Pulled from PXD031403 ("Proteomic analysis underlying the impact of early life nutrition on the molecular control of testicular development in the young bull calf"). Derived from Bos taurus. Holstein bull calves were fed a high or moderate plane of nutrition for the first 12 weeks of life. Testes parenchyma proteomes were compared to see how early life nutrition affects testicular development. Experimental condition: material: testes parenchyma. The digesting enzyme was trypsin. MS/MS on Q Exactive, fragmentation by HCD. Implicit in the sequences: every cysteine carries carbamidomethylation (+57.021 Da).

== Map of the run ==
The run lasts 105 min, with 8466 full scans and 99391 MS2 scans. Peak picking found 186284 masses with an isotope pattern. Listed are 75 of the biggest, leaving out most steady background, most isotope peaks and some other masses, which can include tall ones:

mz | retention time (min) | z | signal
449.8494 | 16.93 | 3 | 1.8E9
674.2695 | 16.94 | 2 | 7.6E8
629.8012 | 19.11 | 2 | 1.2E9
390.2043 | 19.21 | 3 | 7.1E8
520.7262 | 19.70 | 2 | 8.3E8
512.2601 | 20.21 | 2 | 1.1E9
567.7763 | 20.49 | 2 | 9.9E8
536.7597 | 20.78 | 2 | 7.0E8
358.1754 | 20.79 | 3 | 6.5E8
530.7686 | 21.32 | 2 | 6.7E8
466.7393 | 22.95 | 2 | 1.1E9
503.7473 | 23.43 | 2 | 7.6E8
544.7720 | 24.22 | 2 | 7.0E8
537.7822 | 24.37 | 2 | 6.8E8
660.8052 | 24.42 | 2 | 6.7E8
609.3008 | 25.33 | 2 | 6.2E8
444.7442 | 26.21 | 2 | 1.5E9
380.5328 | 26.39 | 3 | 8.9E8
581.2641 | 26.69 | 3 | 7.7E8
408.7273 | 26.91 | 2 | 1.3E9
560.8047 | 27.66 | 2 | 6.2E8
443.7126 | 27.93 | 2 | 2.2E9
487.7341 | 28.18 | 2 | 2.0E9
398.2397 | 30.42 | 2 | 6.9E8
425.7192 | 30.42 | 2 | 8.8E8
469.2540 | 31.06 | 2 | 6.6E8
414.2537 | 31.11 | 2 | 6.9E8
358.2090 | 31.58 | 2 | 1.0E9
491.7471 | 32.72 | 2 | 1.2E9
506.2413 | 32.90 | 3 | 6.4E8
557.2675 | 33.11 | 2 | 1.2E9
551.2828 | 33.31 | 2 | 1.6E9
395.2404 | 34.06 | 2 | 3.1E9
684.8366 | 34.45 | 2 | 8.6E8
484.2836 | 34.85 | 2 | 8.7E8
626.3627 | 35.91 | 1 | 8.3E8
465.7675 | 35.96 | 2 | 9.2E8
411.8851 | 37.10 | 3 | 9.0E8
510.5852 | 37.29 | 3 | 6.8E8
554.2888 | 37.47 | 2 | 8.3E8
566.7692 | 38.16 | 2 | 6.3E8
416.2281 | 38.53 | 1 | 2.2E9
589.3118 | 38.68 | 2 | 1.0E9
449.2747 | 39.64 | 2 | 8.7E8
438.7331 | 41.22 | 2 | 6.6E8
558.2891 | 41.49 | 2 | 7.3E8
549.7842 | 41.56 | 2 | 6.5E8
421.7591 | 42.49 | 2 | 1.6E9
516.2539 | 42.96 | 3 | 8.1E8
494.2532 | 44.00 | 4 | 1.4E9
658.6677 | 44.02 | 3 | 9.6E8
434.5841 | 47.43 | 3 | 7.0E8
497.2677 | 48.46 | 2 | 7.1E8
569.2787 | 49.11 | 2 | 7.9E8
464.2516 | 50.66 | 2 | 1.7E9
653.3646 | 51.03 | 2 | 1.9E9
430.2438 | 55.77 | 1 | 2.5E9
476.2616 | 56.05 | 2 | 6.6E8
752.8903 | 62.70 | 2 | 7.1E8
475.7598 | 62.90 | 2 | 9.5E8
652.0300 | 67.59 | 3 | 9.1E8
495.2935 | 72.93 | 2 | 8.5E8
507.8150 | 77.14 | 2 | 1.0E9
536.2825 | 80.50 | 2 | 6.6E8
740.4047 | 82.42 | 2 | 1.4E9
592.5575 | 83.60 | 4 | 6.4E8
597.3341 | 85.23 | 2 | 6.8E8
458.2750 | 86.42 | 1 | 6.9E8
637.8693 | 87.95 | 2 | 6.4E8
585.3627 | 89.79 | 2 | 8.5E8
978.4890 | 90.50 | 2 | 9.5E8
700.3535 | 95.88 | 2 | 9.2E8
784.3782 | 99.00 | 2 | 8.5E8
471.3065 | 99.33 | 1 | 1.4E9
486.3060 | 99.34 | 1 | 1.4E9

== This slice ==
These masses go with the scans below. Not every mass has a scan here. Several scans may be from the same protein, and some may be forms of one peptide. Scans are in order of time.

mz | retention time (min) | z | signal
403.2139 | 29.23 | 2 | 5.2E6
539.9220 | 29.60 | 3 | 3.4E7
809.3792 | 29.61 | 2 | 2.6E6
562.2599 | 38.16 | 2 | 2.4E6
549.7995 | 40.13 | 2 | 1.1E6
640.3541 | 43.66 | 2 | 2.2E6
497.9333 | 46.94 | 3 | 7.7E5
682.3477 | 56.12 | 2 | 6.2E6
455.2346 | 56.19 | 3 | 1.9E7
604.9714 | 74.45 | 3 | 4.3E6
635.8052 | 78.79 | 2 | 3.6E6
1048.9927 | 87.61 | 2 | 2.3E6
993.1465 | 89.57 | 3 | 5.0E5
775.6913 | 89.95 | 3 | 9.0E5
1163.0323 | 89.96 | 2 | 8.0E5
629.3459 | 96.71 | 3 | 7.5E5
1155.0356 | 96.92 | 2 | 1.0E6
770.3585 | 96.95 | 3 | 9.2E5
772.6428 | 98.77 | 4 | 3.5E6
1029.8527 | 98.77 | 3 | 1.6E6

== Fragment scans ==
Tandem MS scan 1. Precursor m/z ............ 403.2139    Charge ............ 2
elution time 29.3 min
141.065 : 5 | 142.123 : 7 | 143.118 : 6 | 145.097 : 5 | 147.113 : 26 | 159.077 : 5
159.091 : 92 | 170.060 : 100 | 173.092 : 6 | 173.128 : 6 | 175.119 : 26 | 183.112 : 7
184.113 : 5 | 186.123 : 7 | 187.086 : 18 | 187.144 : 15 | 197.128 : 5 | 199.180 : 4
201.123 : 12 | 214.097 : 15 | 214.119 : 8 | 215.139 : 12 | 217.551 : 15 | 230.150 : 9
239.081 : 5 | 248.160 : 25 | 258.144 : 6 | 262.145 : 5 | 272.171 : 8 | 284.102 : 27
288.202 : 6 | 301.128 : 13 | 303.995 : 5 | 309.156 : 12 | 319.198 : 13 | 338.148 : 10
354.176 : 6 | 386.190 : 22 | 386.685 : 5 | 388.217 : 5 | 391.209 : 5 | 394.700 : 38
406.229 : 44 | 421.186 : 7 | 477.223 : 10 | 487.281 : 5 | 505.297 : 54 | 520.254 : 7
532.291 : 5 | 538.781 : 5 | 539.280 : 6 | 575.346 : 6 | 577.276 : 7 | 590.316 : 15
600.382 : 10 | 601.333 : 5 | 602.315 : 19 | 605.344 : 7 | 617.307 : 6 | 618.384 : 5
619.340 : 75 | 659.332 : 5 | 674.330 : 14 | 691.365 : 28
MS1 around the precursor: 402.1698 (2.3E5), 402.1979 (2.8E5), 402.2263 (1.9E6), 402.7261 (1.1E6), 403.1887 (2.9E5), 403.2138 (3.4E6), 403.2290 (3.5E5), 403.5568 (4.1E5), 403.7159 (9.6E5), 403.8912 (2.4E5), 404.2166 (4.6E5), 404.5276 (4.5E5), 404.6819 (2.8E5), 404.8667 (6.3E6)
What each peak is: int. SA-H2O = 141.065; int. AT-CO = 145.097; y1 = 147.113; int. SA = 159.077; imm. W = 159.091; int. AT = 173.092; int. NV-CO = 186.123; int. NV = 214.119; y2-H2O = 230.150; y2 = 248.160; int. VSA = 258.144; b2-NH3 = 284.102; b2 = 301.128; y3 = 319.198; y4-H2O = 388.217; p-NH3^2+ = 394.700; y4 = 406.229; y5 = 505.297; y6-H2O = 601.333; y6-NH3 = 602.315; y6 = 619.340
Suggested sequence: WNVSATK - 99%
From: Bifunctional glutamate/proline--tRNA ligase (EPRS1, A0AAA9TMZ2)
Likely interfering peptide: MGPVMDR [z=2] - y1 = 175.119; y3 = 421.186; y4 = 520.254; y5 = 617.307; y6 = 674.330

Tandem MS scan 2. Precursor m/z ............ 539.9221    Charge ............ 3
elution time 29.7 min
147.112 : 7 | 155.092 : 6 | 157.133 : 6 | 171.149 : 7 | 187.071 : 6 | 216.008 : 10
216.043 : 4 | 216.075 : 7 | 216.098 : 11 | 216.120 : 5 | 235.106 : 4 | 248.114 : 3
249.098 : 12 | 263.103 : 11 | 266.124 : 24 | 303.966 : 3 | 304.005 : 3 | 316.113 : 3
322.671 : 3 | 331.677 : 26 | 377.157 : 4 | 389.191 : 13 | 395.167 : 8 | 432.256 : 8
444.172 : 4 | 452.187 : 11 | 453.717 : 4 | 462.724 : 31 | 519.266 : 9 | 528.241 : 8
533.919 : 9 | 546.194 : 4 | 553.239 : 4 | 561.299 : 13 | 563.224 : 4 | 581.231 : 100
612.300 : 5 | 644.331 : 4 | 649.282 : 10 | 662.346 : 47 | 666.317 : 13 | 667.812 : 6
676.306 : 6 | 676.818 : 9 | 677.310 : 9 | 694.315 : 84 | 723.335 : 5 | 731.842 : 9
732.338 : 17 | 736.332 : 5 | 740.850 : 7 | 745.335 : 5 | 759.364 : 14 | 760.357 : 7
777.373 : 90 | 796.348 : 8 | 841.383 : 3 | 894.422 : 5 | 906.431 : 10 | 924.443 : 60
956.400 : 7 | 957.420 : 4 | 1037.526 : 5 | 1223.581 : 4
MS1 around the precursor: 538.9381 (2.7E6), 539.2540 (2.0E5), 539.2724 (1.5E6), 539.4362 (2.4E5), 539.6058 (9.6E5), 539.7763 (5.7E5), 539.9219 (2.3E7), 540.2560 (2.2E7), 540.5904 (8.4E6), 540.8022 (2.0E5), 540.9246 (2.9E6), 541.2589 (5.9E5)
What each peak is: y1 = 147.112; int. EG = 187.071; int. FD-CO = 235.106; b2-H2O = 248.114; b2-NH3 = 249.098; int. FD = 263.103; b2 = 266.124; int. EGE = 316.113; y5-H2O^2+ = 322.671; y5^2+ = 331.677; b3-H2O = 377.157; y6^2+ = 389.191; b3 = 395.167; y3 = 432.256; int. QEGE = 444.172; b4 = 452.187; y7-H2O^2+ = 453.717; y7^2+ = 462.724; y8^2+ = 519.266; p-H2O^3+ = 533.919; a5 = 553.239; y4 = 561.299; b5-H2O = 563.224; b5 = 581.231; y10^2+ = 612.300; y5-H2O = 644.331; y5 = 662.346; a6 = 666.317; y11-H2O^2+ = 667.812; b6-H2O = 676.306; y11^2+ = 676.818; b6 = 694.315; y12-H2O^2+ = 731.842; y12-NH3^2+ = 732.338; b12^2+ = 736.332; y12^2+ = 740.850; y6-H2O = 759.364; y6 = 777.373; b7 = 841.383; y7-H2O = 906.431; y7 = 924.443; y8 = 1037.526; y10 = 1223.581
Suggested sequence: HQEGEIFDTEREK - 99%
From: Large ribosomal subunit protein eL6 (RPL6, Q58DQ3)

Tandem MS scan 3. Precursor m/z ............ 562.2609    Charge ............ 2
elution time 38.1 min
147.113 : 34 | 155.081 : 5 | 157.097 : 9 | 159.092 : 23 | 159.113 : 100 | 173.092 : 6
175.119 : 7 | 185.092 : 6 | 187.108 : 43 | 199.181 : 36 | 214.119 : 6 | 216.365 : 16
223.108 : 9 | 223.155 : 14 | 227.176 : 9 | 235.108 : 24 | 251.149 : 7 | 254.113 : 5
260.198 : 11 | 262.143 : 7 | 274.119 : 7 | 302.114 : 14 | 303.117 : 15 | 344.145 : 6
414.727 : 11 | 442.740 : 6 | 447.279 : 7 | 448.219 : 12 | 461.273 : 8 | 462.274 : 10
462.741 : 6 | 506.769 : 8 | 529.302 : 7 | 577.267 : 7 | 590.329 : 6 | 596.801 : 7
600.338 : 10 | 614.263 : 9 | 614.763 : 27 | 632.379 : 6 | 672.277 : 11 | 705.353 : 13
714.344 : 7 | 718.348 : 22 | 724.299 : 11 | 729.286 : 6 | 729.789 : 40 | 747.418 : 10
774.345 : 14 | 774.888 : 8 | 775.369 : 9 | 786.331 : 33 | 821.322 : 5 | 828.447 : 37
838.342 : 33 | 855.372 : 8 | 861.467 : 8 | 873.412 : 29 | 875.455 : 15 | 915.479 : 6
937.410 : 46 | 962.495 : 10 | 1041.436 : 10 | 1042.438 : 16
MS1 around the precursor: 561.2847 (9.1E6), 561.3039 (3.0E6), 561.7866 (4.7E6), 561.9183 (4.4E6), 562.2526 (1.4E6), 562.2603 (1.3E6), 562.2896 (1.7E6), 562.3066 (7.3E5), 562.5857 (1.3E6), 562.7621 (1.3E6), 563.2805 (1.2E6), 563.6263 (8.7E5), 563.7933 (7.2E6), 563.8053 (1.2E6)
What each peak is: y1 = 147.113; imm. W = 159.092; a2 = 159.113; b2 = 187.108; y2 = 262.143; y3 = 448.219; y4 = 577.267; y5 = 724.299; y6-CH4SO = 774.345; y6-NH3 = 821.322; y6 = 838.342; y7-CH4SO = 873.412; y7 = 937.410
Suggested sequence: SVVNM(ox)EWDK - 99%
From: Bifunctional glutamate/proline--tRNA ligase (EPRS1, A0AAA9TMZ2)

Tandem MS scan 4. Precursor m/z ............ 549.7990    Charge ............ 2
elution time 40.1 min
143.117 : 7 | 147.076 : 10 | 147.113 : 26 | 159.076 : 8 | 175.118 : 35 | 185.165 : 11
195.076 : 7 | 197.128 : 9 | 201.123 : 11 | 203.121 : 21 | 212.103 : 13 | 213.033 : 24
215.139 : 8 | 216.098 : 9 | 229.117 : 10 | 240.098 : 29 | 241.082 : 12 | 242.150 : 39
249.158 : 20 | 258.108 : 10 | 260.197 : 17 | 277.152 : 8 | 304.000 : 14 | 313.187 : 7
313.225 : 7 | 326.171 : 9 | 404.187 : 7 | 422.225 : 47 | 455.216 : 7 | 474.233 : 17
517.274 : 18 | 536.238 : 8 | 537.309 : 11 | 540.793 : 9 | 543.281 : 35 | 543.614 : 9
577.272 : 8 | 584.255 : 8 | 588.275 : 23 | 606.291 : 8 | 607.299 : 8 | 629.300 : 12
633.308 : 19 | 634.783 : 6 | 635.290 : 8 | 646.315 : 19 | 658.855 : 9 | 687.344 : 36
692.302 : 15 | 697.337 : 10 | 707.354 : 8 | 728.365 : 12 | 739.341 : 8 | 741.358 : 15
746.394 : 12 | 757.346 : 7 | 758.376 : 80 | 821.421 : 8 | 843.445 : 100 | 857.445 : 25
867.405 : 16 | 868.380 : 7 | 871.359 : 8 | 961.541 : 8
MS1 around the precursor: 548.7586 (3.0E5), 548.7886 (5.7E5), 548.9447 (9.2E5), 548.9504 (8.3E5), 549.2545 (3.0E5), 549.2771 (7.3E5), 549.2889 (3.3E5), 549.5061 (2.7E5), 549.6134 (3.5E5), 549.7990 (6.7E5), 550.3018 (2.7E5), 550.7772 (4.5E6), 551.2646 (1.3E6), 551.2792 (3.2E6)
What each peak is: y1 = 175.118; b3 = 242.150; y4 = 474.233; p-H2O^2+ = 540.793; y5 = 588.275; y6 = 687.344; y7-NH3 = 741.358; y7 = 758.376; y8 = 857.445
Suggested sequence: GALVAVNPSDR - 99%
From: Thiopurine S-methyltransferase (TPMT, Q17QQ2)

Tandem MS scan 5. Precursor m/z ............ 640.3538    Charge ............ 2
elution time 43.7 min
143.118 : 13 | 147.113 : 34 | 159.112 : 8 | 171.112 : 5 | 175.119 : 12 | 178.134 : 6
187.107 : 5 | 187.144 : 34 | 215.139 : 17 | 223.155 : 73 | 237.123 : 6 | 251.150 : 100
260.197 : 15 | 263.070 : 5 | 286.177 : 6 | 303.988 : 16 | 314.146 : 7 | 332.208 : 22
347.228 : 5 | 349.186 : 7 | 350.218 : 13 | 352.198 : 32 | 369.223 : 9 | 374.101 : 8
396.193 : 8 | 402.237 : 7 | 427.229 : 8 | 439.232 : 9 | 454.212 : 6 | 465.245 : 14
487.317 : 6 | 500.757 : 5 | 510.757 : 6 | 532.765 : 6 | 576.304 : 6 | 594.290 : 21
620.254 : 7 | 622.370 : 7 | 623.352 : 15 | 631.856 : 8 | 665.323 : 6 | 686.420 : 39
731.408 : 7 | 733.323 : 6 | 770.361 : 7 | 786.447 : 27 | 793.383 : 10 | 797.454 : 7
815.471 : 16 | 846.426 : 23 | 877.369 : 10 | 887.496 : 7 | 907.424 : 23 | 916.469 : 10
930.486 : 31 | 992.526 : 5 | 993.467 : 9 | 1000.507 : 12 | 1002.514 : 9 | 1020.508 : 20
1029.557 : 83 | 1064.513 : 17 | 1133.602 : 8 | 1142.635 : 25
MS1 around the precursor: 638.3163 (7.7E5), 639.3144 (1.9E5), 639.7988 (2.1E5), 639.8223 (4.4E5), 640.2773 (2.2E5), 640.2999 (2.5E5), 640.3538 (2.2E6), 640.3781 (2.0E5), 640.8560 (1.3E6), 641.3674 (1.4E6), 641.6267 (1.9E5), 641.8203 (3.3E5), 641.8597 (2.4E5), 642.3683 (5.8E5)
What each peak is: y1 = 147.113; a2 = 223.155; b2 = 251.150; y2 = 260.197; int. AQN = 314.146; b3-H2O = 332.208; b3 = 350.218; int. AQNL = 427.229; b8^2+ = 454.212; b4 = 465.245; y4 = 487.317; b9^2+ = 510.757; b5 = 594.290; b6 = 665.323; y6 = 686.420; b7 = 793.383; y7-H2O = 797.454; y7 = 815.471; b8 = 907.424; y8 = 930.486; b9 = 1020.508; y9 = 1029.557; b10 = 1133.602; y10 = 1142.635
Suggested sequence: HLVDEAQNLIK - 75%

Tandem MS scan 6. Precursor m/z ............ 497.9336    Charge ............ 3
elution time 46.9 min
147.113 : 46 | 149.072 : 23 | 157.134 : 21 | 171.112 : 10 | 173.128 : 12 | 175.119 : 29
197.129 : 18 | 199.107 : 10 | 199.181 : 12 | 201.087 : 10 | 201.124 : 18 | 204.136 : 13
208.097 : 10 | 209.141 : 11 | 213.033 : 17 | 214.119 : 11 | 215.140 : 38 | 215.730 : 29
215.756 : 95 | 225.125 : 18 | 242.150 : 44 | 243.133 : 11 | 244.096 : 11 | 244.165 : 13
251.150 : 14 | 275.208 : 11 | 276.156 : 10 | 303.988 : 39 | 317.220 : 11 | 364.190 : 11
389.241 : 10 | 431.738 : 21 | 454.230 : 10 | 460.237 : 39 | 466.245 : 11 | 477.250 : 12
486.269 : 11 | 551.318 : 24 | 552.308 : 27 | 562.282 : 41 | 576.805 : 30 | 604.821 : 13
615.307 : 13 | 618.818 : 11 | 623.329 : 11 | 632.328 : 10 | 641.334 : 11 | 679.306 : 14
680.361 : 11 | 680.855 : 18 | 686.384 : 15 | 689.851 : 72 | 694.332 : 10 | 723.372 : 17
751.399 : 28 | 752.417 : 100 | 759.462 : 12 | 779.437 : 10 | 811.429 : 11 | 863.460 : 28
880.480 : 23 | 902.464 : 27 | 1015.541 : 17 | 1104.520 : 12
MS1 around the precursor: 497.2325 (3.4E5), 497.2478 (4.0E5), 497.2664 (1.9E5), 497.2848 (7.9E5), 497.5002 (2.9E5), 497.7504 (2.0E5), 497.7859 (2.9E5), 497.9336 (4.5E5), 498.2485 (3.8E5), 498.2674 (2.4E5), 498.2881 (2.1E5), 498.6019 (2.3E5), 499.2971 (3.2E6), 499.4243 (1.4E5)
What each peak is: y1 = 147.113; y2 = 275.208; b8^2+ = 454.230; y11^3+ = 460.237; b4 = 477.250; y9^2+ = 576.805; y10-H2O^2+ = 632.328; y10^2+ = 641.334; y11-H2O^2+ = 680.855; y5 = 686.384; y11^2+ = 689.851; y7 = 902.464; y8 = 1015.541
Suggested sequence: IPEHLTDTYFKK - 99%
From: Large ribosomal subunit protein eL6 (RPL6, Q58DQ3)

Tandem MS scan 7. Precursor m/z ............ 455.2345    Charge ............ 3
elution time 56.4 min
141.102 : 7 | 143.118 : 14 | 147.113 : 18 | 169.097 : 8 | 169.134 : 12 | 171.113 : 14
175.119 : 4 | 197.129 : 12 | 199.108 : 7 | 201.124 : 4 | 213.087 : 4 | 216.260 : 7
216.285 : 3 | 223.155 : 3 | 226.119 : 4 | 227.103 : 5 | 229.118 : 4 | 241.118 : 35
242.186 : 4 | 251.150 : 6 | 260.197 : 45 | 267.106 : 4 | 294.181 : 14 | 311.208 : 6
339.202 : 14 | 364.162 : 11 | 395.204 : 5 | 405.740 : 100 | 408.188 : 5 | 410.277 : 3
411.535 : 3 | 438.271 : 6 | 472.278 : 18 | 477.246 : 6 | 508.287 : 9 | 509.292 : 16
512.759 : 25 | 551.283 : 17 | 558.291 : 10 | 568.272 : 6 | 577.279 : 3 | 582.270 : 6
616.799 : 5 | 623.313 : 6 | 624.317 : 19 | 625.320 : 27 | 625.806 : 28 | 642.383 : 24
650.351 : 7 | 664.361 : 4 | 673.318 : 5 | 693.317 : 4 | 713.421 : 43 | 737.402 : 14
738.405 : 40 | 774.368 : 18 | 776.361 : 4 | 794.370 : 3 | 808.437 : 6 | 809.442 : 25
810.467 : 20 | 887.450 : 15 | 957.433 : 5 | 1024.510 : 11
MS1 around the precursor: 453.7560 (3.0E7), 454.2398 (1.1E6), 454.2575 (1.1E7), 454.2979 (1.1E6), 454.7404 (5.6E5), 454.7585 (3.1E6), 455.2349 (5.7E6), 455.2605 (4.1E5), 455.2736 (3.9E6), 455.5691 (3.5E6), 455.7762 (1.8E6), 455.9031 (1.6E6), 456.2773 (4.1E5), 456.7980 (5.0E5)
Relative to scan 6, this peptide measures about 128.10 Da lighter. Shared peaks include scan 6's b4 and y1. Shifted by that mass, divided by the ion's charge: scan 6's y5 to 558.291 (y4 here), y7 to 774.368 (y6 here), y8 to 887.450 (y7 here), y9^2+ to 512.759 (y8^2+ here), y10^2+ to 577.279 (y9^2+ here).
What each peak is: y1 = 147.113; y2 = 294.181; b4 = 477.246; y8^2+ = 512.759; y4 = 558.291; y9-H2O^2+ = 568.272; y9^2+ = 577.279; y10-H2O^2+ = 616.799; y10^2+ = 625.806; y5 = 673.318; y6 = 774.368; y7 = 887.450; y8 = 1024.510
Suggested sequence: IPEHLTDTYFK - 99%
From: Large ribosomal subunit protein eL6 (RPL6, Q58DQ3)
Likely interfering peptide: VPAGLPDLK [z=2] - b2 = 197.129; y2 = 260.197; b5 = 438.271; y4 = 472.278; y6 = 642.383; b7 = 650.351; y7 = 713.421; y8 = 810.467

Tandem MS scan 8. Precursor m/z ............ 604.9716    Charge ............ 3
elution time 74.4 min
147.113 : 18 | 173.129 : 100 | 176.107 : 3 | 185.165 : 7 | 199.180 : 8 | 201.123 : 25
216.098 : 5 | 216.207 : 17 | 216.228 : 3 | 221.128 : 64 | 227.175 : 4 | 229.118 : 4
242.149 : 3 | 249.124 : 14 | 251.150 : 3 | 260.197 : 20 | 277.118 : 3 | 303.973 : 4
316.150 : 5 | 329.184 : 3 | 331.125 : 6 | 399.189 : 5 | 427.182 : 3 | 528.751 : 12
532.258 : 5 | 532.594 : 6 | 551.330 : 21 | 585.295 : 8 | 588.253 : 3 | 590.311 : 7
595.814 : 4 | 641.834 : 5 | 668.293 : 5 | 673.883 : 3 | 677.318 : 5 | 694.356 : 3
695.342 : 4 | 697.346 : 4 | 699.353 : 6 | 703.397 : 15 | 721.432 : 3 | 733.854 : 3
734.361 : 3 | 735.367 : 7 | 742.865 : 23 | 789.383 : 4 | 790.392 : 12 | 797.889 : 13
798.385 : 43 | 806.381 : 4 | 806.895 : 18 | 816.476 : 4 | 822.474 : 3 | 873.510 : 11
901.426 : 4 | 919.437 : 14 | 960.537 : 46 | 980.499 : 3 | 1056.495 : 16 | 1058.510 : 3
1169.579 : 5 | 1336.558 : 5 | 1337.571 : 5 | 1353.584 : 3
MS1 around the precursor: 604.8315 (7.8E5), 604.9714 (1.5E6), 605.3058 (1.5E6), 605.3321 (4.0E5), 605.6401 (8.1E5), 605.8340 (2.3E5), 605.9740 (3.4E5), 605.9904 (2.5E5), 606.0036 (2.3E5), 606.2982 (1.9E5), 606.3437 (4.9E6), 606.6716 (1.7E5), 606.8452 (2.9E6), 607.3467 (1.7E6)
What each peak is: y1 = 147.113; a2 = 173.129; int. IL-CO = 199.180; b2 = 201.123; int. QS = 216.098; int. IL = 227.175; int. DI = 229.118; int. LQ = 242.149; int. LH = 251.150; y2 = 260.197; int. SDI = 316.150; b3 = 329.184; int. QSD = 331.125; b4-NH3 = 399.189; y9^2+ = 528.751; y10^2+ = 585.295; y5 = 590.311; y11^2+ = 641.834; y12^2+ = 699.353; y13-H2O^2+ = 733.854; y13-H2O^2+ isotope = 734.361; y13^2+ = 742.865; y7 = 790.392; y14-H2O^2+ = 797.889; y14-NH3^2+ = 798.385; y14^2+ = 806.895; y8-H2O = 901.426; y8 = 919.437; y9 = 1056.495; y10 = 1169.579
Suggested sequence: SLQSDILHEAESQDLK - 99%
From: Enoyl-CoA hydratase domain-containing protein 3, mitochondrial (ECHDC3, E1BLR8)

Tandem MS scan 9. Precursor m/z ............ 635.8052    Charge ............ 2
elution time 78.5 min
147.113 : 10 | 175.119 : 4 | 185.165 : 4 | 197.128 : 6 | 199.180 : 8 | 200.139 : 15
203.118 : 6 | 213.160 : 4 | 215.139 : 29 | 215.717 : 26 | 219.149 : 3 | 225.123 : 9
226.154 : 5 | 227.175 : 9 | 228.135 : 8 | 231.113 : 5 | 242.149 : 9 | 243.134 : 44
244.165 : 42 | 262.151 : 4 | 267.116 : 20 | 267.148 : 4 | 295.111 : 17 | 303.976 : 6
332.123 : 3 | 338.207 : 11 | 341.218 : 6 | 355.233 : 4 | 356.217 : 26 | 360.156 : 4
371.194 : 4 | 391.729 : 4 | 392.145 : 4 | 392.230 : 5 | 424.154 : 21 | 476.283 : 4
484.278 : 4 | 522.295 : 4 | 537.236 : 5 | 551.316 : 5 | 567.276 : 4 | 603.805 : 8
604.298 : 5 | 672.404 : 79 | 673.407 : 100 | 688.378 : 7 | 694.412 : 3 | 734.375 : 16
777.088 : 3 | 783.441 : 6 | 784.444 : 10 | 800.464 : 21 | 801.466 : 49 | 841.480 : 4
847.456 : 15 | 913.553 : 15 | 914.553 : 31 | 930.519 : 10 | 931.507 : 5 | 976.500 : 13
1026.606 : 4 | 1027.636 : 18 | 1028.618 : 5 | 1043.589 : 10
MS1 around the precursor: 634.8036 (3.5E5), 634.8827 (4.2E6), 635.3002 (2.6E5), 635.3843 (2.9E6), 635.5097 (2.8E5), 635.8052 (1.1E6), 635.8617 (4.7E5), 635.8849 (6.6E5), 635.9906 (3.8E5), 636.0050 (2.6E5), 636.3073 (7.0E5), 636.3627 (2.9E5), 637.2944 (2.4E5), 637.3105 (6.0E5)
What each peak is: y1 = 147.113; y2-H2O = 226.154; b2-CH4SO = 231.113; y2 = 244.165; a2 = 267.116; b2 = 295.111; b3-CH4SO = 360.156; b3 = 424.154; b4 = 537.236; p-CH4SO^2+ = 603.805; y6 = 734.375; y7 = 847.456; y8 = 976.500
Suggested sequence: M(ox)FEIVFEDPK - 99%
From: Bifunctional glutamate/proline--tRNA ligase (EPRS1, A0AAA9TMZ2)
Likely interfering peptide: ELLLQPVTISR [z=2] - y1 = 175.119; b2 = 243.134; y2 = 262.151; b3 = 356.217; y4 = 476.283; y6 = 672.404; b6 = 694.412; y7 = 800.464

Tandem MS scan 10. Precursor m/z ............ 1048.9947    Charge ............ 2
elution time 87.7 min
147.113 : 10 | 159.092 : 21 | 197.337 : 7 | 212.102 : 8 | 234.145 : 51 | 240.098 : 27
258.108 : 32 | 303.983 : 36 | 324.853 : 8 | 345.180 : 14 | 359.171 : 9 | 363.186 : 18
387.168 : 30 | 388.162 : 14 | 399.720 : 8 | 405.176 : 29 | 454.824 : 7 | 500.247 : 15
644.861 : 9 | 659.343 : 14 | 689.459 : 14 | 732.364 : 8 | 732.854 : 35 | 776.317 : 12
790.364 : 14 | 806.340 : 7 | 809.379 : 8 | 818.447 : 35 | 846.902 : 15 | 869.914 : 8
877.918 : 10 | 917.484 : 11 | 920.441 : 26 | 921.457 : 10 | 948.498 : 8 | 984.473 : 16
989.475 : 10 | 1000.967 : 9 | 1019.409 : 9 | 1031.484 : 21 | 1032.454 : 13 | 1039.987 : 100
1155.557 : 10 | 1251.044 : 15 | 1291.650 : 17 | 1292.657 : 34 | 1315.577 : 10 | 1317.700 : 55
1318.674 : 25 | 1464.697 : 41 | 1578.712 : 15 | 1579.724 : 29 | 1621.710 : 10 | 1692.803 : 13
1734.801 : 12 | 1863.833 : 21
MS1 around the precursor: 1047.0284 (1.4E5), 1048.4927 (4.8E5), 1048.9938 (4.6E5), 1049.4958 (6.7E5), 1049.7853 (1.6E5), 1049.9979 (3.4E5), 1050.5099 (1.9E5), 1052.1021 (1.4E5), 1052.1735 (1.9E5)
What each peak is: y1 = 147.113; imm. W = 159.092; y2 = 234.145; b2-H2O = 240.098; b2 = 258.108; y3-H2O = 345.180; y3 = 363.186; b3-H2O = 387.168; b3 = 405.176; b4-H2O = 500.247; y6 = 818.447; p-NH3^2+ = 1039.987; y10 = 1291.650; y10 isotope = 1292.657; y13 = 1578.712; y13 isotope = 1579.724
Suggested sequence: EQFLDGDGWTERWIESK with an M+1 precursor - 99%
From: Calreticulin (CALR, P52193)

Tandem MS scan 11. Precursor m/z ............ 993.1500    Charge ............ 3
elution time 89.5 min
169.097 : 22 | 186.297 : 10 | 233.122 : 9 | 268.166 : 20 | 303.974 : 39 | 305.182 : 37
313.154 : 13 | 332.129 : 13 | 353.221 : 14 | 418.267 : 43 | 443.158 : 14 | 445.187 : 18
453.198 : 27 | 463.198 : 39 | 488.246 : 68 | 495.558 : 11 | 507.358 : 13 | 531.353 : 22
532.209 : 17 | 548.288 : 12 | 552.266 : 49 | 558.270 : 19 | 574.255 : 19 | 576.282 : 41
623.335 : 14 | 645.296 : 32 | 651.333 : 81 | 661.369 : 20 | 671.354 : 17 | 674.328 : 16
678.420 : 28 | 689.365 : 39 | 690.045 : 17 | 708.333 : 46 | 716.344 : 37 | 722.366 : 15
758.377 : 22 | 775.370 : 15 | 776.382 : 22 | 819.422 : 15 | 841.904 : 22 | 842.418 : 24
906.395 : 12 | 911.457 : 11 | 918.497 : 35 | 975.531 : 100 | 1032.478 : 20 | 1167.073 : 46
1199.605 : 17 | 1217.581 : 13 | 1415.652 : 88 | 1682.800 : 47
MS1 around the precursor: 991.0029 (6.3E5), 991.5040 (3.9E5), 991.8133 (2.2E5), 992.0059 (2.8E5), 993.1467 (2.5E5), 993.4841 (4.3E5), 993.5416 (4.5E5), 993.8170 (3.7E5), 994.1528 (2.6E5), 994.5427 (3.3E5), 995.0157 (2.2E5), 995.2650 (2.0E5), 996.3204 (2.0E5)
What each peak is: int. VPA = 268.166; int. MEA = 332.129; int. ALAP = 353.221; b4-H2O = 443.158; int. PPEE = 453.198; y4 = 488.246; y9^2+ = 552.266; b5 = 574.255; b6 = 645.296; int. PPEEVV = 651.333; y5 = 674.328; y12^2+ = 708.333; y6 = 775.370; y15^2+ = 841.904; y8 = 1032.478; y21^2+ = 1167.073; y12 = 1415.652; y15 = 1682.800
Suggested sequence: EMEALAPPEEVVPAVPTNAQETWPSER - 90%
From: Ras-related protein Rap-2a-like (A0AAA9S8Q5)

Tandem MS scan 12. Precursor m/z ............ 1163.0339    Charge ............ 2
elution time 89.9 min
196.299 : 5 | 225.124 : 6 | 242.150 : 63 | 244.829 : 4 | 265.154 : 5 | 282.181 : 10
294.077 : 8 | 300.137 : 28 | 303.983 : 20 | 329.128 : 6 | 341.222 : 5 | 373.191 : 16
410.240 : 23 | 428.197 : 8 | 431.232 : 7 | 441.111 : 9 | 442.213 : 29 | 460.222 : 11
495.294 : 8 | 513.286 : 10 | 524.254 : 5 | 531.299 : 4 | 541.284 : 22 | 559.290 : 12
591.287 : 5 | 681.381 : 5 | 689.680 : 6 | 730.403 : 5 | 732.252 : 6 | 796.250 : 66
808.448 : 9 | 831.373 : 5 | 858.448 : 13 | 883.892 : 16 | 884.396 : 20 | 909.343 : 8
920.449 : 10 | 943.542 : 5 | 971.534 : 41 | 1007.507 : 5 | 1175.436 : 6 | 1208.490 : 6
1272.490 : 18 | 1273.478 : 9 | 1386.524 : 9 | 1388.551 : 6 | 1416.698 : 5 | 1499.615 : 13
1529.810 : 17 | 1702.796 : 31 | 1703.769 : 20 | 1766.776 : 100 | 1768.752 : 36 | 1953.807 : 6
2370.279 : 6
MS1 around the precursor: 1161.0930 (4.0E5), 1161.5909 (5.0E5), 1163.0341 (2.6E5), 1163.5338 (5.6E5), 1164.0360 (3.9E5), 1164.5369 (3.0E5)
What each peak is: b2-NH3 = 225.124; b2 = 242.150; y2 = 294.077; b3 = 373.191; y3 = 441.111; b4-H2O = 442.213; b4 = 460.222; int. PGILN = 495.294; a5 = 531.299; b5-H2O = 541.284; b5 = 559.290; y6-CH4SO = 732.252; y6 = 796.250; y15^2+ = 883.892; y15^2+ isotope = 884.396; y9 = 1175.436; y10-CH4SO = 1208.490; y10 = 1272.490; y11 = 1386.524; y12 = 1499.615; b14 = 1529.810; y15 = 1766.776
Suggested sequence: LQMSVPGILNPHEIPEEM(ox)CD - 99%
From: Exportin-1 (XPO1, E1BE98)

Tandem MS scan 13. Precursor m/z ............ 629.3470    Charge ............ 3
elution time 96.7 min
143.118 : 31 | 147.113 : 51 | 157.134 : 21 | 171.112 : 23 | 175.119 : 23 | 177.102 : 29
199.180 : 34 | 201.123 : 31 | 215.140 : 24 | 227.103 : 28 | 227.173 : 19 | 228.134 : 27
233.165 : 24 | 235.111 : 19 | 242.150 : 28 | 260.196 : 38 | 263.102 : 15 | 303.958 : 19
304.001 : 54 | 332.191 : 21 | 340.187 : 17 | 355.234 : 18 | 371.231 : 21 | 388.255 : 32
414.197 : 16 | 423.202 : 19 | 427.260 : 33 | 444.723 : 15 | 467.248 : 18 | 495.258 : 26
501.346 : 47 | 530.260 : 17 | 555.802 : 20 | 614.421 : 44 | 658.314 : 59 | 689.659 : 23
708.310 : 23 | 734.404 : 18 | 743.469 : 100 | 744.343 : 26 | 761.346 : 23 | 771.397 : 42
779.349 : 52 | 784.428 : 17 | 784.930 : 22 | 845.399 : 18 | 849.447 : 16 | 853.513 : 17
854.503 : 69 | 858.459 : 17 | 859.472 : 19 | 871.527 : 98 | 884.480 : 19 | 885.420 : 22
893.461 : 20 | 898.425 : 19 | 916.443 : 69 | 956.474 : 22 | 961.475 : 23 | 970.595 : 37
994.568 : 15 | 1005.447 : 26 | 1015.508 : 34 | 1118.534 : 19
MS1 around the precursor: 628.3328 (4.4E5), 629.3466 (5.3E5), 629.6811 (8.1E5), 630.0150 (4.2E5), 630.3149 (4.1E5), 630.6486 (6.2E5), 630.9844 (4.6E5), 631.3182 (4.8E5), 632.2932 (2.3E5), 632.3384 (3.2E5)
What each peak is: int. AV-CO = 143.118; y1 = 147.113; int. AV = 171.112; int. LL-CO = 199.180; int. LL = 227.173; int. QV = 228.134; int. LQ = 242.150; y2 = 260.196; int. LLQ = 355.234; y3-NH3 = 371.231; y3 = 388.255; b8-H2O^2+ = 414.197; b8^2+ = 423.202; y7-H2O^2+ = 427.260; y4 = 501.346; b5 = 530.260; y5 = 614.421; y13-NH3^2+ = 734.404; y6 = 743.469; b7 = 744.343; b8 = 845.399; y7-H2O = 853.513; y7-NH3 = 854.503; y7 = 871.527; b9-H2O = 898.425; b9 = 916.443; y8 = 970.595; b10 = 1015.508
Suggested sequence: ASKDQVDTAVQELLQLK - 99%
From: Bifunctional glutamate/proline--tRNA ligase (EPRS1, A0AAA9TMZ2)

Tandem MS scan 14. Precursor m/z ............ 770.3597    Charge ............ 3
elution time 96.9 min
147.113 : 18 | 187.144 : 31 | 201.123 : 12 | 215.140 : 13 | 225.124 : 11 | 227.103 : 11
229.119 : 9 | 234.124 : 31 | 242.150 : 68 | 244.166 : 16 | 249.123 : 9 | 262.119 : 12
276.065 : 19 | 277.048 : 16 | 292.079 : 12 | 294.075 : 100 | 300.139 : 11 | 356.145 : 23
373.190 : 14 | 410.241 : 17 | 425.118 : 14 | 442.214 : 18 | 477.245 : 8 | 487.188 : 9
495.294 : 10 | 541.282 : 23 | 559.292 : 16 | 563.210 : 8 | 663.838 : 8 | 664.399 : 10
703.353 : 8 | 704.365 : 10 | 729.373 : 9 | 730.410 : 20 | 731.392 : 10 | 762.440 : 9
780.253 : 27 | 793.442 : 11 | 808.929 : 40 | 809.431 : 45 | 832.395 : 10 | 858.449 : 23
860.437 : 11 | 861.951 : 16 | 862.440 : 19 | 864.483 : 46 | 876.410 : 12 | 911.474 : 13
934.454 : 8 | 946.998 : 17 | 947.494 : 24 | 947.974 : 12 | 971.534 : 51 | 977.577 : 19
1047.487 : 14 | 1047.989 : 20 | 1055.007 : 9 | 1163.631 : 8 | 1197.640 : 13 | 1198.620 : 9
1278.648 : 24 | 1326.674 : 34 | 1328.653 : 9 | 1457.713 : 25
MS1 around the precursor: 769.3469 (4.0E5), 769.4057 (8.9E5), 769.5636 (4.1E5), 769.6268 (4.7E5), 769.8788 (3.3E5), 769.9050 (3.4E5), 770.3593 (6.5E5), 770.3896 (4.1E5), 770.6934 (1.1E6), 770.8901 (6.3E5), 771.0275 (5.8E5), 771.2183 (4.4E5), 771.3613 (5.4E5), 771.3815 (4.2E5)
Compared with scan 12, the neutral mass is about 16.00 Da lighter. Recurring here: scan 12's b2, b3, b5 and y2. Moved by the same mass: that scan's y3 to 425.118, y6 to 780.253.
What each peak is: b2-NH3 = 225.124; b2 = 242.150; y2-H2O = 276.065; y2 = 294.075; int. PEE = 356.145; b3 = 373.190; y3 = 425.118; b4-H2O = 442.214; int. PHEI = 477.245; int. PEEM = 487.188; int. PGILN = 495.294; b5-H2O = 541.282; b5 = 559.292; y6 = 780.253
Suggested sequence: LQMSVPGILNPHEIPEEMCD - 90%
From: Exportin-1 (XPO1, E1BE98)
Likely interfering peptide: NFDDAIAEGVTFIK [z=2] - y1 = 147.113; b2 = 262.119; b5 = 563.210; y6 = 664.399; y7 = 793.442; y8 = 864.483; y11 = 1163.631

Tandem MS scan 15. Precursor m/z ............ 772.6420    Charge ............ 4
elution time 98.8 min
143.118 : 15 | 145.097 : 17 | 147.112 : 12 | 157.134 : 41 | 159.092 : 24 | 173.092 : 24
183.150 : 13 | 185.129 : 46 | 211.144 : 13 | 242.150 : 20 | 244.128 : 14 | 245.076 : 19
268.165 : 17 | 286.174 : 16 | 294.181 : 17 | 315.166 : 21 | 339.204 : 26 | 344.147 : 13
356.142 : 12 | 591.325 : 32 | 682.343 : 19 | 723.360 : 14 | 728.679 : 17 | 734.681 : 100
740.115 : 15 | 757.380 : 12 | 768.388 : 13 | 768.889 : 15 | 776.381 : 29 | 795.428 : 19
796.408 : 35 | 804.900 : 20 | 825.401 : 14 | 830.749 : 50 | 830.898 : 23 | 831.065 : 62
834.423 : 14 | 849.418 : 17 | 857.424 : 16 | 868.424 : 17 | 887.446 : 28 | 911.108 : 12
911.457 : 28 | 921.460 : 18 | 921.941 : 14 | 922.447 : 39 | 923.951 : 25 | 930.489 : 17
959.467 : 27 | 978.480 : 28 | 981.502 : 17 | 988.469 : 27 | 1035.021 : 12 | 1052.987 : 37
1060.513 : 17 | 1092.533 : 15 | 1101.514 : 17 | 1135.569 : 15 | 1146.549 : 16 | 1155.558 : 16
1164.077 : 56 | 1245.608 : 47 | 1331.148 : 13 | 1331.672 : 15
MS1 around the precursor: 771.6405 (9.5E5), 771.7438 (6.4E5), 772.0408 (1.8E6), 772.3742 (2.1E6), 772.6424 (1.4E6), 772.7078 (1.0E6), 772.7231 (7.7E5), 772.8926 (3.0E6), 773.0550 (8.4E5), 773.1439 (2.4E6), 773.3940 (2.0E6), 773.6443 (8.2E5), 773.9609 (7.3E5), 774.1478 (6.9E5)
What each peak is: int. AT-CO = 145.097; y1 = 147.112; a2 = 157.134; imm. W = 159.092; int. AT = 173.092; b2 = 185.129; int. AGL = 242.150; int. ATA = 244.128; b3-H2O = 268.165; b3 = 286.174; int. SNL = 315.166; b4-H2O = 339.204; y6 = 682.343; y19^3+ = 757.380; p-NH3^4+ = 768.388; y20^3+ = 776.381; y7 = 795.428; y21^3+ = 830.749; y14^2+ = 857.424; y22^3+ = 868.424; y23^3+ = 887.446; y24^3+ = 911.108; y15^2+ = 921.941; y16^2+ = 978.480; y8 = 981.502; y17^2+ = 1035.021; y19^2+ = 1135.569; y20-NH3^2+ = 1155.558; y20^2+ = 1164.077; y21^2+ = 1245.608
Suggested sequence: IATAAGLYGSNLLEHTEIDHWLEFSATK - 99%
From: Bifunctional glutamate/proline--tRNA ligase (EPRS1, A0AAA9TMZ2)

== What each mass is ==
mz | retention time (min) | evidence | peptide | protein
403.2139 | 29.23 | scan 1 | WNVSATK | EPRS1
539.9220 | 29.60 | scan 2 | HQEGEIFDTEREK | RPL6
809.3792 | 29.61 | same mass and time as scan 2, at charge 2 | HQEGEIFDTEREK | RPL6
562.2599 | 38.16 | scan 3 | SVVNM(ox)EWDK | EPRS1
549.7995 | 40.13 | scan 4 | GALVAVNPSDR | TPMT
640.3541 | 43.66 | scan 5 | HLVDEAQNLIK (uncertain) | -
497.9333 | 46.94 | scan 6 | IPEHLTDTYFKK | RPL6
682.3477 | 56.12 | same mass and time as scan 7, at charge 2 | IPEHLTDTYFK | RPL6
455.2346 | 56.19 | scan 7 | IPEHLTDTYFK | RPL6
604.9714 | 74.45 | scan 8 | SLQSDILHEAESQDLK | ECHDC3
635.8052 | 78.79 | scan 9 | M(ox)FEIVFEDPK | EPRS1
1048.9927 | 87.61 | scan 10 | EQFLDGDGWTERWIESK with an M+1 precursor | CALR
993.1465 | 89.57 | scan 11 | EMEALAPPEEVVPAVPTNAQETWPSER | Ras-related protein Rap-2a-like (A0AAA9S8Q5)
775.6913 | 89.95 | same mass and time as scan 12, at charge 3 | LQMSVPGILNPHEIPEEM(ox)CD | XPO1
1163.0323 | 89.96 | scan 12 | LQMSVPGILNPHEIPEEM(ox)CD | XPO1
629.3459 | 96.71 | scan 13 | ASKDQVDTAVQELLQLK | EPRS1
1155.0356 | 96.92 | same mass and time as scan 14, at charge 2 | LQMSVPGILNPHEIPEEMCD | XPO1
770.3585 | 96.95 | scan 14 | LQMSVPGILNPHEIPEEMCD | XPO1
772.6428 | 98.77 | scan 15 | IATAAGLYGSNLLEHTEIDHWLEFSATK | EPRS1
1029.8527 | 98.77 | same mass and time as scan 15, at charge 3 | IATAAGLYGSNLLEHTEIDHWLEFSATK | EPRS1

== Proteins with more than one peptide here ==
- Scans 1, 3, 9, 13 and 15: 5 peptides of Bifunctional glutamate/proline--tRNA ligase (EPRS1, A0AAA9TMZ2). These scans cover residues 61-88, 167-173, 483-491, 929-945 and 1257-1266 of its 1518 residues.
- Scans 2, 6 and 7: 3 peptides of Large ribosomal subunit protein eL6 (RPL6, Q58DQ3). These scans cover residues 207-218 and 226-238 of its 287 residues.